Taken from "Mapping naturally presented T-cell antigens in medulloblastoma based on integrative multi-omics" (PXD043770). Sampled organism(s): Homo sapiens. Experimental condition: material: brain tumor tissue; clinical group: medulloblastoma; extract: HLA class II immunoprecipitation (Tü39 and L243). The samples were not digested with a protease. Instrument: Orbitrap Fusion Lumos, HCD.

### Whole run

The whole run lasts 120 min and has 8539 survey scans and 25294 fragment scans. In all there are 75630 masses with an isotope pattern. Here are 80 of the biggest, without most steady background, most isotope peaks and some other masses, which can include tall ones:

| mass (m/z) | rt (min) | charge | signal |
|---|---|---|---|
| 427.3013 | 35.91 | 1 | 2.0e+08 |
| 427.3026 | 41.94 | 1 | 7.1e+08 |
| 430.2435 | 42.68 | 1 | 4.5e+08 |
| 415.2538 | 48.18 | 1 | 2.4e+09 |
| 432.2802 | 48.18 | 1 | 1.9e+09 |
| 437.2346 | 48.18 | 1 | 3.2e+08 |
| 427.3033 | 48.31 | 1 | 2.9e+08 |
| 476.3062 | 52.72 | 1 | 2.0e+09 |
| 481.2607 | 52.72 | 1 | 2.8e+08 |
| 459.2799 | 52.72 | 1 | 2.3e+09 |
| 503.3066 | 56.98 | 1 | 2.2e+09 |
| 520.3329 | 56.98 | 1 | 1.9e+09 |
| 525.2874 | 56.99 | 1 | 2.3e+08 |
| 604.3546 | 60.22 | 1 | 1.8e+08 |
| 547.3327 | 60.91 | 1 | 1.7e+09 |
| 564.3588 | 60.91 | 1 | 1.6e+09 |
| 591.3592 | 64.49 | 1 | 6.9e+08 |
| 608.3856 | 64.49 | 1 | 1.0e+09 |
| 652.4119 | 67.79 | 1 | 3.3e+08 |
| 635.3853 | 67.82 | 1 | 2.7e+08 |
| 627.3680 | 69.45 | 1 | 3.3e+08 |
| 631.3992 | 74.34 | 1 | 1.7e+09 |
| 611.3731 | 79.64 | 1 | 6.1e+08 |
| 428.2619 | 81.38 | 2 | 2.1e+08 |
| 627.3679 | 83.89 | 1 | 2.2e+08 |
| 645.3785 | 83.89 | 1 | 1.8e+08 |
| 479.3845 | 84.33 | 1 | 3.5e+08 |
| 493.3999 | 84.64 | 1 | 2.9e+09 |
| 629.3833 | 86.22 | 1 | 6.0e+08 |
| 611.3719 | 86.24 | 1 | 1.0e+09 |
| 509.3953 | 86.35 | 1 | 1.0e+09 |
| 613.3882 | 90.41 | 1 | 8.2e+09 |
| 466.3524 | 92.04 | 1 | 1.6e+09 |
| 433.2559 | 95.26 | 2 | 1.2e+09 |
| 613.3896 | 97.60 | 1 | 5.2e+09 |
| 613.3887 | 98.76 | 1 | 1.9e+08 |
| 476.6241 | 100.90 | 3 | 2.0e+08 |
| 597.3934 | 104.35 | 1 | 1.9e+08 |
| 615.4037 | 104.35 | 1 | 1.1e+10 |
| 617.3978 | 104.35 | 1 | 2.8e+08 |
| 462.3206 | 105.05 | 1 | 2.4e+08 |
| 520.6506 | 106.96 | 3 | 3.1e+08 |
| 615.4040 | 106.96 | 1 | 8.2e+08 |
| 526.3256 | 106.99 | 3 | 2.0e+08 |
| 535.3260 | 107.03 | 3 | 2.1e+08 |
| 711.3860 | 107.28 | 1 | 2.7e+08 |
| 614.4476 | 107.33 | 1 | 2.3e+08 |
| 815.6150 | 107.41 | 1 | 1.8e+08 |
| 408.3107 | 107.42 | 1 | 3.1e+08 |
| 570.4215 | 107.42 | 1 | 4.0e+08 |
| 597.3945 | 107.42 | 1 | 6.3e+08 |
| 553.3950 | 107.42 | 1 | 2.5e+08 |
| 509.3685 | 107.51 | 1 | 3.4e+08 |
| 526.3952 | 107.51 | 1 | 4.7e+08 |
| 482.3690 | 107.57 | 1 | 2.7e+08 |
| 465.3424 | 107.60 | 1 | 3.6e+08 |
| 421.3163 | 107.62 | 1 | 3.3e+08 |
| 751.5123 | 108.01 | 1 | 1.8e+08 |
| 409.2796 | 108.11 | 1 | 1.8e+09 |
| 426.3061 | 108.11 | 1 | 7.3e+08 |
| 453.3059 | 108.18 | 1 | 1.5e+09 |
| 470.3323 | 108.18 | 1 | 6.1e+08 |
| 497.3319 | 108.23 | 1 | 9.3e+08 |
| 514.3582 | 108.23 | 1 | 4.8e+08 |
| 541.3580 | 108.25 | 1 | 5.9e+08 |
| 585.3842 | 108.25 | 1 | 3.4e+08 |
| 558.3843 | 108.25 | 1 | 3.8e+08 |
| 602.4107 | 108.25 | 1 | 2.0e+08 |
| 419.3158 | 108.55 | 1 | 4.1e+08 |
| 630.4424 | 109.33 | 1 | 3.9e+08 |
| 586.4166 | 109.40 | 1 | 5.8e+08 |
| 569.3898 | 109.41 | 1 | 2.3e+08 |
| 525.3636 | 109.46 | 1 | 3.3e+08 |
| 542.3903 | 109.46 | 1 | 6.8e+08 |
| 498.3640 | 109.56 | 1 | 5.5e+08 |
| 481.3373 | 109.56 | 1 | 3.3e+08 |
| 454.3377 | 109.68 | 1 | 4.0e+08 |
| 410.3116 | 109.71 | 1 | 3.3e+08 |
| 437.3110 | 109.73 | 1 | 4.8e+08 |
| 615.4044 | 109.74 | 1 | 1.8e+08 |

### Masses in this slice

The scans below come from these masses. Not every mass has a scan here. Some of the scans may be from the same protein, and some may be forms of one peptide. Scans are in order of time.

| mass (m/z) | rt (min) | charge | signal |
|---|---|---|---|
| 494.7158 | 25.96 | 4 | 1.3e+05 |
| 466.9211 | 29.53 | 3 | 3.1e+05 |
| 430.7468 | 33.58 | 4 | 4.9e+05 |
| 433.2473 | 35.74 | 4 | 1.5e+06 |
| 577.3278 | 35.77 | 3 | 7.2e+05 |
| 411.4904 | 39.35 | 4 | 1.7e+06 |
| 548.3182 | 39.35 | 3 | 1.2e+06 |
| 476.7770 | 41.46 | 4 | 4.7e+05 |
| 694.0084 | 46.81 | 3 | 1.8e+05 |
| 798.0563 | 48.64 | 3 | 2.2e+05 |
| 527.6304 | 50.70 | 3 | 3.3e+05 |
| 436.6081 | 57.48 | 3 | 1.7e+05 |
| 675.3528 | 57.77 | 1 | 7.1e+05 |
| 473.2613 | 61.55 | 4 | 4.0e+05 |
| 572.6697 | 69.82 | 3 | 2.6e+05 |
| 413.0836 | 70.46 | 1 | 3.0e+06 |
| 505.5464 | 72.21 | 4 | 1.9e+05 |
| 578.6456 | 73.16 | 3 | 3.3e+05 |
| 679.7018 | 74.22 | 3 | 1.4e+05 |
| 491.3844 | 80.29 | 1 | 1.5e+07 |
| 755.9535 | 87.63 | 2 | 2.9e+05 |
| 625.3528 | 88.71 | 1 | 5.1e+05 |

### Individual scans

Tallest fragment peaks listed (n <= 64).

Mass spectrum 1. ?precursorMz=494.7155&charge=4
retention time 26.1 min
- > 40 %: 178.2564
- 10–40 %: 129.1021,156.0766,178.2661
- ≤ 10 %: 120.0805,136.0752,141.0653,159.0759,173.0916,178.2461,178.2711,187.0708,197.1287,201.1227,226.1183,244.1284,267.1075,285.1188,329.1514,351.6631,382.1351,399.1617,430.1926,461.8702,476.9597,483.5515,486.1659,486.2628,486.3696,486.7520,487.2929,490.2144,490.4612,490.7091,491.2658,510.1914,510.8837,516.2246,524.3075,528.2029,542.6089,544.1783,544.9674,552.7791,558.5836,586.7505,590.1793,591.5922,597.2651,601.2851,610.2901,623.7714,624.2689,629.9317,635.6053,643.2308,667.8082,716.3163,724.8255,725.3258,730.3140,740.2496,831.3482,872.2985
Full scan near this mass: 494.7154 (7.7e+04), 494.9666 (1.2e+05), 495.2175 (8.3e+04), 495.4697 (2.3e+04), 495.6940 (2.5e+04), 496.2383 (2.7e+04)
Peaks accounted for: 156.0766 [y1 +H], 285.1188 [y2 +E], 399.1617 [y3 +N], 528.2029 [y4 +E], 643.2308 [y5 +D], 872.2985 [y7 +DN], 623.7714 [y10^2+ +FKV], 461.8702 [y11^3+ +H], 516.2246 [y12^3+ +Y], 831.3482 [y13^2+ +D], 597.2651 [y14^3+ +K], 635.6053 [y15^3+ +D], 476.9597 [y15^4+], 187.0708 [b2 +AD], 430.1926 [b4 +KD], 730.3140 [b6 +YH], 552.7791 [b9^2+ +FKV], 610.2901 [b10^2+ +D], 724.8255 [b12^2+ +ND], 483.5515 [b12^3+], 267.1075 [y2-H2O], 382.1351 [y3-NH3], 510.1914 [y4-H2O], 740.2496 [y6-NH3], 601.2851 [b10-H2O^2+], 716.3163 [b12-NH3^2+], 159.0759 [a2], 490.2144 [p-H2O^4+], 490.4612 [p-NH3^4+], 120.0805 [imm. F], 136.0752 [imm. Y], 490.7091 [p-NH3^4+ iso1], 624.2689 [y10^2+ iso1], 725.3258 [b12^2+ iso1]
What it could be:
- ADKDYHFKVDNDENEH: 99%
From: Nucleophosmin (NPM1, P06748)

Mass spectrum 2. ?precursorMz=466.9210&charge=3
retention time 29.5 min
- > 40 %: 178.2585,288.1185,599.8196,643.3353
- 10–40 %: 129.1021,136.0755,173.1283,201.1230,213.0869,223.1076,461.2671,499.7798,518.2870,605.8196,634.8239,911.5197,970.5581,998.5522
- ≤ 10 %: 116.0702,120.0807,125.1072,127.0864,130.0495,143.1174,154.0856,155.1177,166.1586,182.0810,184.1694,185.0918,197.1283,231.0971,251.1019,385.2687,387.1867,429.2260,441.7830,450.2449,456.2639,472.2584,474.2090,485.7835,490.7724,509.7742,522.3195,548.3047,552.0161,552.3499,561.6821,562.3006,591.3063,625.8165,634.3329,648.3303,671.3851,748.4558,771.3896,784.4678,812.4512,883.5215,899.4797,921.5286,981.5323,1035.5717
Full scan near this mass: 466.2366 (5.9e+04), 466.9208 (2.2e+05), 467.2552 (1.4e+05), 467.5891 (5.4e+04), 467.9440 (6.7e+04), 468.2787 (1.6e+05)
Peaks accounted for: 288.1185 [y3 +PDG], 387.1867 [y4 +V], 671.3851 [y6 +RK], 784.4678 [y7 +L], 921.5286 [y8 +H], 461.2671 [y8^2+], 1035.5717 [y9 +N], 518.2870 [y9^2+], 599.8196 [y10^2+ +Y], 643.3353 [y11^2+ +S], 429.2260 [y11^3+], 201.1230 [b2 +LS], 509.7742 [y9-NH3^2+], 591.3063 [y10-NH3^2+], 634.3329 [y11-H2O^2+], 634.8239 [y11-NH3^2+], 173.1283 [a2], 185.0918 [int(PD-CO)], 197.1283 [int(VP)], 213.0869 [int(PD)], 223.1076 [int(SY-CO)], 251.1019 [int(SY)], 136.0755 [imm. Y]
What it could be:
- LSYNHLRKVPDG: 99%
From: Fibromodulin (FMOD, Q06828)

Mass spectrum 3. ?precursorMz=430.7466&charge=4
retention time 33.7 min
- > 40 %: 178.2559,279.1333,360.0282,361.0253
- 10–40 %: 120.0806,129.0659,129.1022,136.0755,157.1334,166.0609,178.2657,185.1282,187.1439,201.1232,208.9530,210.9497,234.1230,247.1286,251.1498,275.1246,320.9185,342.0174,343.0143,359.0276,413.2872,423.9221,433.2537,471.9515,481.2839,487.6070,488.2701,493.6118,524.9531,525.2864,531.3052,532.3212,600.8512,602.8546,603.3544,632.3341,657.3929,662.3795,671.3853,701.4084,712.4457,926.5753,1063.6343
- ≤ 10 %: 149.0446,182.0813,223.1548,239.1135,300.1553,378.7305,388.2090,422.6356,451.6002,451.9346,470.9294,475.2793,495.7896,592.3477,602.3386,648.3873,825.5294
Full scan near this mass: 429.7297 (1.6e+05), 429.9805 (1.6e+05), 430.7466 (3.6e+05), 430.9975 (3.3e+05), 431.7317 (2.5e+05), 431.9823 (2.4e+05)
Peaks accounted for: 182.0813 [y1 +Y], 279.1333 [y2 +P], 495.7896 [y9^2+], 602.8546 [y11^2+ +TI], 671.3853 [y12^2+ +H], 493.6118 [y13^3+ +H], 531.3052 [y14^3+ +I], 129.0659 [b2 +GA], 481.2839 [b14^3+], 662.3795 [y12-H2O^2+], 300.1553 [b6-H2O^2+], 388.2090 [int(IHH)], 136.0755 [imm. Y], 603.3544 [y11^2+ iso1]
What it could be:
- GAIHHTISVRVKAAPY: 90%
From: Neuronal cell adhesion molecule (NRCAM, Q92823)

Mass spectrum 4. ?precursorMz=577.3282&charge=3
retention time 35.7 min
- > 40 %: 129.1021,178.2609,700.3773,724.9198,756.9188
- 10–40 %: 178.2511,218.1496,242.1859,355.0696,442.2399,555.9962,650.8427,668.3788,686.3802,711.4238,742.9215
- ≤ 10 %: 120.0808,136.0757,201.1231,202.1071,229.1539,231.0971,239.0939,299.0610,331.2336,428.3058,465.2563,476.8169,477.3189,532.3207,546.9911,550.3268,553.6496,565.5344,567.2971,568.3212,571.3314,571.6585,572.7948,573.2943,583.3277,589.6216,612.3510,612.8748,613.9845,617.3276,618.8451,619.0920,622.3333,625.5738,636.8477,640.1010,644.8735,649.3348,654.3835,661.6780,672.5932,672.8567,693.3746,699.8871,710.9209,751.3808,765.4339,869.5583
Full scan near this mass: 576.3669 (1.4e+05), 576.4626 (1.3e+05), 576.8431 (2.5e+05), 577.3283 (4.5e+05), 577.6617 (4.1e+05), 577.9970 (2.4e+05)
Peaks accounted for: 218.1496 [y2 +KA], 331.2336 [y3 +I], 644.8735 [y12^2+], 553.6496 [y15^3+ +VRD], 442.2399 [b4], 572.7948 [b10^2+], 622.3333 [b11^2+ +V], 650.8427 [b12^2+ +G], 700.3773 [b13^2+ +V], 756.9188 [b14^2+ +I], 201.1231 [y2-NH3], 612.8748 [y12-CH4SO^2+], 693.3746 [y13-H2O^2+], 555.9962 [p-CH4SO^3+], 571.3314 [p-H2O^3+], 571.6585 [p-NH3^3+], 573.2943 [b10^2+ iso1]
What it could be:
- AVRDM(ox)RQTVAVGVIKA: 90%
From: Elongation factor 1-alpha 1 (EEF1A1, P68104) (or a close relative)

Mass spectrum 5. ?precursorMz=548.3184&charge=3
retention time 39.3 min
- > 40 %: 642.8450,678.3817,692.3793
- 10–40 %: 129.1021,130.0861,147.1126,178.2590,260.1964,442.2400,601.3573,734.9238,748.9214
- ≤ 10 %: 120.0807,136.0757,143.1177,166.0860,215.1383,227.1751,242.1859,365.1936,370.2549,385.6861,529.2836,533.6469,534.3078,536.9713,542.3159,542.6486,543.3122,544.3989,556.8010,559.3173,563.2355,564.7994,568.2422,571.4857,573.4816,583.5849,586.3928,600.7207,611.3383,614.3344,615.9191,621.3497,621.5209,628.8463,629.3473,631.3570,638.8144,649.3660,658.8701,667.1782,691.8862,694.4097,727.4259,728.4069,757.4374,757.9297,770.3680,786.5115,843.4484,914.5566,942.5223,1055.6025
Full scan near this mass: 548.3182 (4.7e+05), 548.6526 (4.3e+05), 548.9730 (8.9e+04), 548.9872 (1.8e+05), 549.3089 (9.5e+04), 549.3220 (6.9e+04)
Against scan 4, this peptide measures about 87.03 Da lighter. The peaks in common include that scan's b4. Shifted by that mass, divided by the ion's charge: that scan's b10^2+ to 529.2836 (b9^2+ here), y12^2+ to 601.3573 (y11^2+ here).
Peaks accounted for: 147.1126 [y1 +K], 260.1964 [y2 +I], 586.3928 [y6], 786.5115 [y8 +TV], 601.3573 [y11^2+ +MRQ], 658.8701 [y12^2+ +D], 442.2400 [b4], 365.1936 [b6^2+ +MR], 529.2836 [b9^2+ +QTV], 564.7994 [b10^2+ +A], 614.3344 [b11^2+ +V], 642.8450 [b12^2+ +G], 692.3793 [b13^2+ +V], 748.9214 [b14^2+ +I], 129.1021 [y1-H2O], 130.0861 [y1-NH3], 242.1859 [y2-H2O], 728.4069 [y13-NH3^2+], 143.1177 [a2], 542.3159 [p-H2O^3+], 542.6486 [p-NH3^3+]
What it could be:
- AVRDMRQTVAVGVIK: 99%
From: Elongation factor 1-alpha 1 (EEF1A1, P68104) (or a close relative)

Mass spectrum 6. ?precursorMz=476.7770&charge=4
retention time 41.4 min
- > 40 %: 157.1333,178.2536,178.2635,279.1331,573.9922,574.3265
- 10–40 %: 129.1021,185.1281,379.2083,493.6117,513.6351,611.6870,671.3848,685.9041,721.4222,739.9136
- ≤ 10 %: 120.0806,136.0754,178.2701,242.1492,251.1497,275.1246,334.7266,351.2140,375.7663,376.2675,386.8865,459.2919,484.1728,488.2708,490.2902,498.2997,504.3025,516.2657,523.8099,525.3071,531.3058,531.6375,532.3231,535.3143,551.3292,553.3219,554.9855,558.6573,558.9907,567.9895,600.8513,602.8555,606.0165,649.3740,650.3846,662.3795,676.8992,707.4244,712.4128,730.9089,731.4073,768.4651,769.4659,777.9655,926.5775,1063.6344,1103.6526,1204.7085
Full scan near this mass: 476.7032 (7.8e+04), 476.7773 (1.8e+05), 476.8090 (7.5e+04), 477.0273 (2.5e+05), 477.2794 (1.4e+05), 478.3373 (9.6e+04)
Compared with scan 3, the neutral mass is about 184.12 Da heavier. The peaks in common include that scan's y2, y11^2+, y12^2+, y13^3+ and y14^3+.
Peaks accounted for: 279.1331 [y2 +PY], 1103.6526 [y10], 1204.7085 [y11 +T], 602.8555 [y11^2+], 671.3848 [y12^2+ +H], 739.9136 [y13^2+ +H], 493.6117 [y13^3+], 531.3058 [y14^3+ +I], 554.9855 [y15^3+ +A], 573.9922 [y16^3+ +G], 611.6870 [y17^3+ +L], 185.1281 [b2 +AL], 242.1492 [b3 +G], 777.9655 [b15^2+], 662.3795 [y12-H2O^2+], 730.9089 [y13-H2O^2+], 731.4073 [y13-NH3^2+], 157.1333 [a2], 251.1497 [int(IH)], 275.1246 [int(HH)], 379.2083 [int(GAIH)], 136.0754 [imm. Y], 531.6375 [y14^3+ iso1], 574.3265 [y16^3+ iso1]
What it could be:
- ALGAIHHTISVRVKAAPY: 99%
From: Neuronal cell adhesion molecule (NRCAM, Q92823)

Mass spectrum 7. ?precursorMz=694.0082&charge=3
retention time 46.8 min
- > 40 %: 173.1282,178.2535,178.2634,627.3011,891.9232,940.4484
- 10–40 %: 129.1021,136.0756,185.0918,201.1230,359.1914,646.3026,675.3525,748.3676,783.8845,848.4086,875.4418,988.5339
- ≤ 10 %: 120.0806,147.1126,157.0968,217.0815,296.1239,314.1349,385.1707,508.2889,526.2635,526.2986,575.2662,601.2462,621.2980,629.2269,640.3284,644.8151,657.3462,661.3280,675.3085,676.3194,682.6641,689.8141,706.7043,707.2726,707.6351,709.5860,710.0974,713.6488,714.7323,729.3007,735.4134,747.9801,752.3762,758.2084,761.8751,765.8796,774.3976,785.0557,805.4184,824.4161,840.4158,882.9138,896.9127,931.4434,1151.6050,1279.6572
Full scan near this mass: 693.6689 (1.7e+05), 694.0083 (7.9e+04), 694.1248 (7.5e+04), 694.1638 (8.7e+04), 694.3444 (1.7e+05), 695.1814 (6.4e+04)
Peaks accounted for: 147.1126 [y1 +K], 359.1914 [y3 +PD], 575.2662 [y5 +SE], 646.3026 [y6 +A], 774.3976 [y7 +K], 875.4418 [y8 +T], 988.5339 [y9 +L], 1279.6572 [y11 +QY], 640.3284 [y11^2+], 748.3676 [y13^2+ +SE], 783.8845 [y14^2+ +A], 848.4086 [y15^2+ +E], 891.9232 [y16^2+ +S], 940.4484 [y17^2+ +P], 627.3011 [y17^3+], 201.1230 [b2 +SL], 129.1021 [y1-H2O], 882.9138 [y16-H2O^2+], 931.4434 [y17-H2O^2+], 173.1282 [a2], 157.0968 [int(PS-CO)], 185.0918 [int(PS)], 217.0815 [int(SE)], 296.1239 [int(PSE-H2O)], 314.1349 [int(PSE)], 385.1707 [int(PSEA)], 601.2462 [int(PSEASE)], 136.0756 [imm. Y]
What it could be:
- SLPSEASEQYLTKASEPDK: 99%
From: Neuronal cell adhesion molecule (NRCAM, Q92823)

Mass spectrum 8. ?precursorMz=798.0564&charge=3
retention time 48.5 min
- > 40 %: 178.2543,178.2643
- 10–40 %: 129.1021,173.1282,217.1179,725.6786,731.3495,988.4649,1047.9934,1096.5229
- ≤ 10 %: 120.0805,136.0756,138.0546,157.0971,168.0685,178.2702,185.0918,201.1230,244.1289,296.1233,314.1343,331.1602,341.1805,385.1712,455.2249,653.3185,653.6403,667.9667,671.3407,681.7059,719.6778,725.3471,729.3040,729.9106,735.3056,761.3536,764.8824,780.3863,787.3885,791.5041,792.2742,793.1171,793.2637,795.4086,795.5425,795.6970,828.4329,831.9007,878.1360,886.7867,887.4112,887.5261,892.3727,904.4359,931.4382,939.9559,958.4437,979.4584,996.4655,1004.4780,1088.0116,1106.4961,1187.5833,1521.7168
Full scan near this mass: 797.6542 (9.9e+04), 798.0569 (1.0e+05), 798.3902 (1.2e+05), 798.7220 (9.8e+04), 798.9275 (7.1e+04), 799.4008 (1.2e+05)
Compared with scan 7, this peptide measures about 312.14 Da heavier. Recurring here: that scan's b2. Moved by the same mass, divided by the ion's charge: scan 7's y3 to 671.3407 (y6 here), y5 to 887.4112 (y8 here), y6 to 958.4437 (y9 here), y8 to 1187.5833 (y11 here), y13^2+ to 904.4359 (y16^2+ here).
Peaks accounted for: 217.1179 [y2 +PT], 331.1602 [y3 +N], 671.3407 [y6 +PDK], 887.4112 [y8 +SE], 958.4437 [y9 +A], 1187.5833 [y11 +TK], 904.4359 [y16^2+], 939.9559 [y17^2+ +A], 1004.4780 [y18^2+ +E], 1047.9934 [y19^2+ +S], 1096.5229 [y20^2+ +P], 731.3495 [y20^3+], 201.1230 [b2 +SL], 314.1343 [y3-NH3], 653.3185 [y6-H2O], 787.3885 [y14-H2O^2+], 931.4382 [y17-NH3^2+], 1088.0116 [y20-NH3^2+], 173.1282 [a2], 341.1805 [int(PDK)], 385.1712 [int(PSEA)], 455.2249 [int(PDKN)], 136.0756 [imm. Y]
What it could be:
- SLPSEASEQYLTKASEPDKNPT: 99%
From: Neuronal cell adhesion molecule (NRCAM, Q92823)

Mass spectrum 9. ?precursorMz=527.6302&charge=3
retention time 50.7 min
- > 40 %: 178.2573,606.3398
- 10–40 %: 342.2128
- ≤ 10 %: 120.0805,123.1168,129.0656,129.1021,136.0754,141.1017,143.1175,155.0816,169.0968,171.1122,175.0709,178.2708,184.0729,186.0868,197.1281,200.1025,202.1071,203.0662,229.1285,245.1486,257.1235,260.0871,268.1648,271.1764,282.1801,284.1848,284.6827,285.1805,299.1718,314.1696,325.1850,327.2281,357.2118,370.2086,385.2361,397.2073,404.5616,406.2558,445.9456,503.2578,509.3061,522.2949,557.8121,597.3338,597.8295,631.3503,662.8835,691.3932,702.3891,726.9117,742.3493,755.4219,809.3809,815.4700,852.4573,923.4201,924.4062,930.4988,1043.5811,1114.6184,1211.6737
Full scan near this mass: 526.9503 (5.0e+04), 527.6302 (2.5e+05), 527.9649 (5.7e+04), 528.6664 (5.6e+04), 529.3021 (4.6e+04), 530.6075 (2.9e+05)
Peaks accounted for: 503.2578 [y4], 631.3503 [y5 +K], 702.3891 [y6 +A], 815.4700 [y7 +L], 930.4988 [y8 +D], 1043.5811 [y9 +L], 522.2949 [y9^2+], 1114.6184 [y10 +A], 557.8121 [y10^2+], 1211.6737 [y11 +P], 606.3398 [y11^2+], 662.8835 [y12^2+ +L], 691.3932 [y13^2+ +G], 726.9117 [y14^2+ +A], 755.4219 [y15^2+ +G], 129.0656 [b2 +AG], 200.1025 [b3 +A], 257.1235 [b4 +G], 370.2086 [b5 +L], 597.3338 [y11-H2O^2+], 597.8295 [y11-NH3^2+], 229.1285 [a4], 342.2128 [a5], 141.1017 [int(PA-CO)], 143.1175 [int(GL-CO)], 169.0968 [int(PA)], 171.1122 [int(GL)], 186.0868 [int(GAG)], 268.1648 [int(GLP)], 271.1764 [int(AKA)], 282.1801 [int(LPA)], 299.1718 [int(GAGL)], 397.2073 [int(PALD)]
What it could be:
- AGAGLPALDLAKAQRE: 99%
From: Putative hydrolase DDAH2 (DDAH2, O95865)

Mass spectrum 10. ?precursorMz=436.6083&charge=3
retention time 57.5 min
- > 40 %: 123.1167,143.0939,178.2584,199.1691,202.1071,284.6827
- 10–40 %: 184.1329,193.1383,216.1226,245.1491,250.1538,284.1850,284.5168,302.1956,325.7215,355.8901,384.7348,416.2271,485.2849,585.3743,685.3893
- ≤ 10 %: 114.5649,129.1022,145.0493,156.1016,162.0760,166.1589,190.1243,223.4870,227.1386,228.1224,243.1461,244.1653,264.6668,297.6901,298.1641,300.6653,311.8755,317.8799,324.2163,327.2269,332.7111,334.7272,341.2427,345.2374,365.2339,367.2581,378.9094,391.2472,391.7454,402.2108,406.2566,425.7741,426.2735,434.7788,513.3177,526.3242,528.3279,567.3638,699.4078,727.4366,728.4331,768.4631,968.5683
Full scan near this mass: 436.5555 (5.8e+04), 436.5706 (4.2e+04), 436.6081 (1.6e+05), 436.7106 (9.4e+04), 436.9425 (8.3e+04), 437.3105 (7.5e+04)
Peaks accounted for: none
What it could be: unknown

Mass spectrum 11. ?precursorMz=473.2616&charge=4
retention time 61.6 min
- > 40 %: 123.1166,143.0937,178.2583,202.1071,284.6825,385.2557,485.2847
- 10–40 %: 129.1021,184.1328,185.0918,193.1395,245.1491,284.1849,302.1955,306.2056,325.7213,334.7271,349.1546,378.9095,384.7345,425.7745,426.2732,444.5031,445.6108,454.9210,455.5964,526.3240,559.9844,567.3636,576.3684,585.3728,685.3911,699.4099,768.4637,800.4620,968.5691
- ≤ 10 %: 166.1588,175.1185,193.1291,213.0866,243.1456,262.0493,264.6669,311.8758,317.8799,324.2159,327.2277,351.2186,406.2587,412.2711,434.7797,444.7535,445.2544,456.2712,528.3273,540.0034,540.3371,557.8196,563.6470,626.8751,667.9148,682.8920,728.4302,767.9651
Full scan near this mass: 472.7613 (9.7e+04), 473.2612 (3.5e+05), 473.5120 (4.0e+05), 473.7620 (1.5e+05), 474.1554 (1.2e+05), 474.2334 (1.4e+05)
Peaks accounted for: 175.1185 [y1 +R], 385.2557 [y3 +PL], 193.1291 [y3^2+], 585.3728 [y5 +SL], 699.4099 [y6 +N], 800.4620 [y7 +T], 557.8196 [y9^2+ +WK], 682.8920 [y11^2+ +HI], 455.5964 [y11^3+], 559.9844 [y14^3+ +DVV], 444.5031 [y15^4+ +P], 213.0866 [b2 +DP], 567.3636 [y5-H2O], 284.1849 [y5-H2O^2+], 456.2712 [y8-NH3^2+], 185.0918 [a2], 444.7535 [y15^4+ iso1]
What it could be:
- DPDVVHIWKTNSLPLR: 99%
From: Plexin-C1 (PLXNC1, O60486)

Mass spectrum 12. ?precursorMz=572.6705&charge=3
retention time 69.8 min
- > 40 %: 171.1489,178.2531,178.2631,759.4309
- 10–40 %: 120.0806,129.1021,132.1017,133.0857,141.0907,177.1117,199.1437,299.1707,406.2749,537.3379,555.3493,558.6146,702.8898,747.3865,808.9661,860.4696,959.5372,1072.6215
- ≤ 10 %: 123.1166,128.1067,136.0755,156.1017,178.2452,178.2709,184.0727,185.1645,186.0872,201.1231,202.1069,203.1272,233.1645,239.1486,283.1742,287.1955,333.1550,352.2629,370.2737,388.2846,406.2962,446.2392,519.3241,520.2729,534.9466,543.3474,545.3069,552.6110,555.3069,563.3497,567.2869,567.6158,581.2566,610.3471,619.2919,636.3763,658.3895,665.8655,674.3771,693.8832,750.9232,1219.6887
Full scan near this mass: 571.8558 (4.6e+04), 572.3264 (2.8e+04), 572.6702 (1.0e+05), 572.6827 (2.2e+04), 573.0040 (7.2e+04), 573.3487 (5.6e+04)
Peaks accounted for: 132.1017 [y1 +L], 619.2919 [y5], 747.3865 [y6 +K], 860.4696 [y7 +L], 959.5372 [y8 +V], 1072.6215 [y9 +L], 1219.6887 [y10 +F], 610.3471 [y10^2+], 674.3771 [y11^2+ +Q], 702.8898 [y12^2+ +G], 759.4309 [y13^2+ +L], 808.9661 [y14^2+ +V], 199.1437 [b2 +VV], 665.8655 [y11-NH3^2+], 693.8832 [y12-H2O^2+], 750.9232 [y13-NH3^2+], 171.1489 [a2], 299.1707 [int(LGQ)], 333.1550 [int(GQF)], 446.2392 [int(LGQF)], 120.0806 [imm. F]
What it could be:
- VVLGQFLVLKKDEDL: 99%
From: Barrier-to-autointegration factor (BANF1, O75531)

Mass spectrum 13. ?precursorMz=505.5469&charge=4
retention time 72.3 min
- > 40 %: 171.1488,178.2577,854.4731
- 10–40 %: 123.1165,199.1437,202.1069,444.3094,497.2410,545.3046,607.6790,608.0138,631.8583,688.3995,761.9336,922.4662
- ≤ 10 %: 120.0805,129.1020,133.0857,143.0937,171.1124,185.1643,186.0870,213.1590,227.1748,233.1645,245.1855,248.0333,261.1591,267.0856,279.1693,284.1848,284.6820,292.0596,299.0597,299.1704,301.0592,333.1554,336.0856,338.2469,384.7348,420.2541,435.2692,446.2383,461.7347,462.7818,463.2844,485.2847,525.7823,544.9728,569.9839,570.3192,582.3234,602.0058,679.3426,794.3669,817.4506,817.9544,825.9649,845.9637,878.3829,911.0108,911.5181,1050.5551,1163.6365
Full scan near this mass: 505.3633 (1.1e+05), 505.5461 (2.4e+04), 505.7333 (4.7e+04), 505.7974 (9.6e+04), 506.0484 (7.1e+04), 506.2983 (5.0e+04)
Relative to scan 12, this peptide measures about 303.17 Da heavier. Recurring here: that scan's b2. Shifted by that mass, divided by the ion's charge: scan 12's y1 to 435.2692 (y3 here), y5 to 922.4662 (y7 here), y6 to 1050.5551 (y8 here), y7 to 1163.6365 (y9 here), y10^2+ to 761.9336 (y12^2+ here).
Peaks accounted for: 435.2692 [y3 +LFR], 679.3426 [y5 +ED], 794.3669 [y6 +D], 922.4662 [y7 +K], 461.7347 [y7^2+], 1050.5551 [y8 +K], 525.7823 [y8^2+], 1163.6365 [y9 +L], 582.3234 [y9^2+], 631.8583 [y10^2+ +V], 688.3995 [y11^2+ +L], 761.9336 [y12^2+ +F], 825.9649 [y13^2+ +Q], 854.4731 [y14^2+ +G], 569.9839 [y14^3+], 911.0108 [y15^2+ +L], 607.6790 [y15^3+], 199.1437 [b2 +VV], 817.4506 [y13-NH3^2+], 845.9637 [y14-NH3^2+], 171.1488 [a2], 171.1124 [int(LG)], 185.1643 [int(VL-CO)], 186.0870 [int(GQ)], 213.1590 [int(VL)], 233.1645 [int(FL-CO)], 261.1591 [int(FL)], 299.1704 [int(LGQ)], 333.1554 [int(GQF)], 446.2383 [int(LGQF)], 120.0805 [imm. F], 570.3192 [y14^3+ iso1], 608.0138 [y15^3+ iso1], 817.9544 [y13-NH3^2+ iso1], 911.5181 [y15^2+ iso1]
What it could be:
- VVLGQFLVLKKDEDLFR: 99%
From: Barrier-to-autointegration factor (BANF1, O75531)

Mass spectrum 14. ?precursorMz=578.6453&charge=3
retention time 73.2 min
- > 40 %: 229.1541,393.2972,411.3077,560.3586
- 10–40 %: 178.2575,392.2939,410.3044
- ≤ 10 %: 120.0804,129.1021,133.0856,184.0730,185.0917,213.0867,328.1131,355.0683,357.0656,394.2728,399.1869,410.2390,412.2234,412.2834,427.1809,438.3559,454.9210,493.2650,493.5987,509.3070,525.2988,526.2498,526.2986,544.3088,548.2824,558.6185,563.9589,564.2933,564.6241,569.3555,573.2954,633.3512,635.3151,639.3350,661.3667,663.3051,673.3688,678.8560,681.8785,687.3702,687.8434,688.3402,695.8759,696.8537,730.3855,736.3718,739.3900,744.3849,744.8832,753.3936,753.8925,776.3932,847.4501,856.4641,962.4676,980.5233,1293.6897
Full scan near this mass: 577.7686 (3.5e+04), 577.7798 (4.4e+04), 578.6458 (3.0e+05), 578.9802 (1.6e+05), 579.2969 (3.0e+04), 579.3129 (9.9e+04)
Peaks accounted for: 229.1541 [y2 +PL], 213.0867 [b2 +DP], 328.1131 [b3 +D], 427.1809 [b4 +V], 526.2498 [b5 +V], 663.3051 [b6 +H], 776.3932 [b7 +I], 962.4676 [b8 +W], 696.8537 [b12^2+], 753.3936 [b13^2+ +L], 525.2988 [y5-H2O], 687.8434 [b12-H2O^2+], 688.3402 [b12-NH3^2+], 744.3849 [b13-H2O^2+], 744.8832 [b13-NH3^2+], 185.0917 [a2], 399.1869 [a4], 635.3151 [a6], 753.8925 [b13^2+ iso1]
What it could be:
- DPDVVHIWKTNSLPL: 99%
From: Plexin-C1 (PLXNC1, O60486)

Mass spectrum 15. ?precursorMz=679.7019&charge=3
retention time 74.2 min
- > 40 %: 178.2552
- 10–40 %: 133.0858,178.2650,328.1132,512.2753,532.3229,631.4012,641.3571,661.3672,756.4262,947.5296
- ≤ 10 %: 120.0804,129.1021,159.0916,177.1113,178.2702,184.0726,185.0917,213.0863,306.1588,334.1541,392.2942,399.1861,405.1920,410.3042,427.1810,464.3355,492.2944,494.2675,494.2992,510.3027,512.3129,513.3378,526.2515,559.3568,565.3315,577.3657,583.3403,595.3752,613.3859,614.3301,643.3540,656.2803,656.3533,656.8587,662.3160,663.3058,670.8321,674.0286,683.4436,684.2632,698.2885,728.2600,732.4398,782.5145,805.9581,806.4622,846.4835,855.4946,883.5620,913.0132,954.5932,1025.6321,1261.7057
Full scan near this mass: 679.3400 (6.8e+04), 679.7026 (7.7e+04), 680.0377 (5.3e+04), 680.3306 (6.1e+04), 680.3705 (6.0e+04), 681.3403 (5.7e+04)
Relative to scan 11, the neutral mass is about 147.07 Da heavier. Shared peaks include that scan's b2. Shifted by that mass, divided by the ion's charge: that scan's y3 to 532.3229 (y4 here), y5 to 732.4398 (y6 here), y6 to 846.4835 (y7 here), y7 to 947.5296 (y8 here), y11^2+ to 756.4262 (y12^2+ here).
Peaks accounted for: 532.3229 [y4], 732.4398 [y6 +SL], 846.4835 [y7 +N], 947.5296 [y8 +T], 1261.7057 [y10 +WK], 756.4262 [y12^2+ +HI], 805.9581 [y13^2+ +V], 855.4946 [y14^2+ +V], 913.0132 [y15^2+ +D], 641.3571 [y16^3+ +P], 213.0863 [b2 +DP], 328.1132 [b3 +D], 427.1810 [b4 +V], 526.2515 [b5 +V], 663.3058 [b6 +H], 185.0917 [a2], 399.1861 [a4], 674.0286 [p-NH3^3+], 661.3672 [int(PDVVHI)], 120.0804 [imm. F], 159.0916 [imm. W], 806.4622 [y13^2+ iso1]
What it could be:
- DPDVVHIWKTNSLPLRF: 99%
From: Plexin-C1 (PLXNC1, O60486)

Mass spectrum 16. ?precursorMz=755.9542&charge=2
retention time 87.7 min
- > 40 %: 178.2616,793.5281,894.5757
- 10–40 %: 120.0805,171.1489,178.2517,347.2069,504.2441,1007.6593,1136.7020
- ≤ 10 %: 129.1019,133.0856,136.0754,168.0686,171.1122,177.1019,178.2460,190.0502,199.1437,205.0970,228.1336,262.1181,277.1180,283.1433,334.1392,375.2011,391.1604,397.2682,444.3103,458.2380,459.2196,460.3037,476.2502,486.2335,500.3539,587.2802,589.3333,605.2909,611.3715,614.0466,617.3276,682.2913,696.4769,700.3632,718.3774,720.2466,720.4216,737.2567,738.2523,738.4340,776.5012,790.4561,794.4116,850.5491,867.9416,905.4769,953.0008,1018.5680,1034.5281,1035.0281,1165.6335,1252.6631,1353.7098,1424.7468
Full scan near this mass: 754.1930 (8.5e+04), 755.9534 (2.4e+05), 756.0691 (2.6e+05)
Peaks accounted for: 500.3539 [y4], 696.4769 [y6 +PV], 793.5281 [y7 +P], 397.2682 [y7^2+], 894.5757 [y8 +T], 1007.6593 [y9 +I], 1136.7020 [y10 +E], 171.1122 [b2 +LG], 228.1336 [b3 +G], 375.2011 [b4 +F], 504.2441 [b5 +E], 617.3276 [b6 +I], 718.3774 [b7 +T], 776.5012 [y7-NH3], 486.2335 [b5-H2O], 700.3632 [b7-H2O], 347.2069 [a4], 476.2502 [a5], 589.3333 [a6], 171.1489 [int(VV-CO)], 177.1019 [int(GF-CO)], 199.1437 [int(VV)], 205.0970 [int(GF)], 262.1181 [int(GGF)], 277.1180 [int(FE)], 334.1392 [int(GFE)], 391.1604 [int(GGFE)], 120.0805 [imm. F]
What it could be:
- LGGFEITPPVVLRL: 99%
From: Nucleophosmin (NPM1, P06748)

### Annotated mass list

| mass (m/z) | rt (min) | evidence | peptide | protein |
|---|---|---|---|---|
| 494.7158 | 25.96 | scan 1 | ADKDYHFKVDNDENEH | NPM1 |
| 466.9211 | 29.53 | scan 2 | LSYNHLRKVPDG | FMOD |
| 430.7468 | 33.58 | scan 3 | GAIHHTISVRVKAAPY | NRCAM |
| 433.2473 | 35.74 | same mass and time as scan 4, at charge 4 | AVRDM(ox)RQTVAVGVIKA | EEF1A1 (or a close relative) |
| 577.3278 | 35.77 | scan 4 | AVRDM(ox)RQTVAVGVIKA | EEF1A1 (or a close relative) |
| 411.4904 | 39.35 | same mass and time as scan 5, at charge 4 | AVRDMRQTVAVGVIK | EEF1A1 (or a close relative) |
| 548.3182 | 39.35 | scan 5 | AVRDMRQTVAVGVIK | EEF1A1 (or a close relative) |
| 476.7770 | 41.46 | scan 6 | ALGAIHHTISVRVKAAPY | NRCAM |
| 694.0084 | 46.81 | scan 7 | SLPSEASEQYLTKASEPDK | NRCAM |
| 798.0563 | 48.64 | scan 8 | SLPSEASEQYLTKASEPDKNPT | NRCAM |
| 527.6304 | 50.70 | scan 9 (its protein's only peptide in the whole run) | AGAGLPALDLAKAQRE | DDAH2 (rests on one peptide) |
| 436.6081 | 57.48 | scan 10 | unlabelled | - |
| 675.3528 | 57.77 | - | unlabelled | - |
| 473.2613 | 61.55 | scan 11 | DPDVVHIWKTNSLPLR | PLXNC1 |
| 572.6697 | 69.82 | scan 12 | VVLGQFLVLKKDEDL | BANF1 |
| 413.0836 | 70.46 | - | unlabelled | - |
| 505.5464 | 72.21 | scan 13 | VVLGQFLVLKKDEDLFR | BANF1 |
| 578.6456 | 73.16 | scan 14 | DPDVVHIWKTNSLPL | PLXNC1 |
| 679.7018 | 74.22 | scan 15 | DPDVVHIWKTNSLPLRF | PLXNC1 |
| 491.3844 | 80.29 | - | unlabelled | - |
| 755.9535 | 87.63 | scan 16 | LGGFEITPPVVLRL | NPM1 |
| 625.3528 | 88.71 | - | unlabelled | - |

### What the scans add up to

- Scans 1 and 16: 2 peptides of Nucleophosmin (NPM1, P06748). These scans cover residues 25-40 and 89-102 of its 294 residues.
- Scans 3, 6, 7 and 8: 4 peptides of Neuronal cell adhesion molecule (NRCAM, Q92823). These scans cover residues 345-362 and 730-751 of its 1304 residues.
- Scans 4 and 5: 2 peptides of Elongation factor 1-alpha 1 (EEF1A1, P68104). These scans cover residues 425-440 of its 462 residues. Each could also come from a close relative.
- Scans 11, 14 and 15: 3 peptides of Plexin-C1 (PLXNC1, O60486). These scans cover residues 1402-1418 of its 1568 residues.
- Scans 12 and 13: 2 peptides of Barrier-to-autointegration factor (BANF1, O75531). These scans cover residues 44-60 of its 89 residues.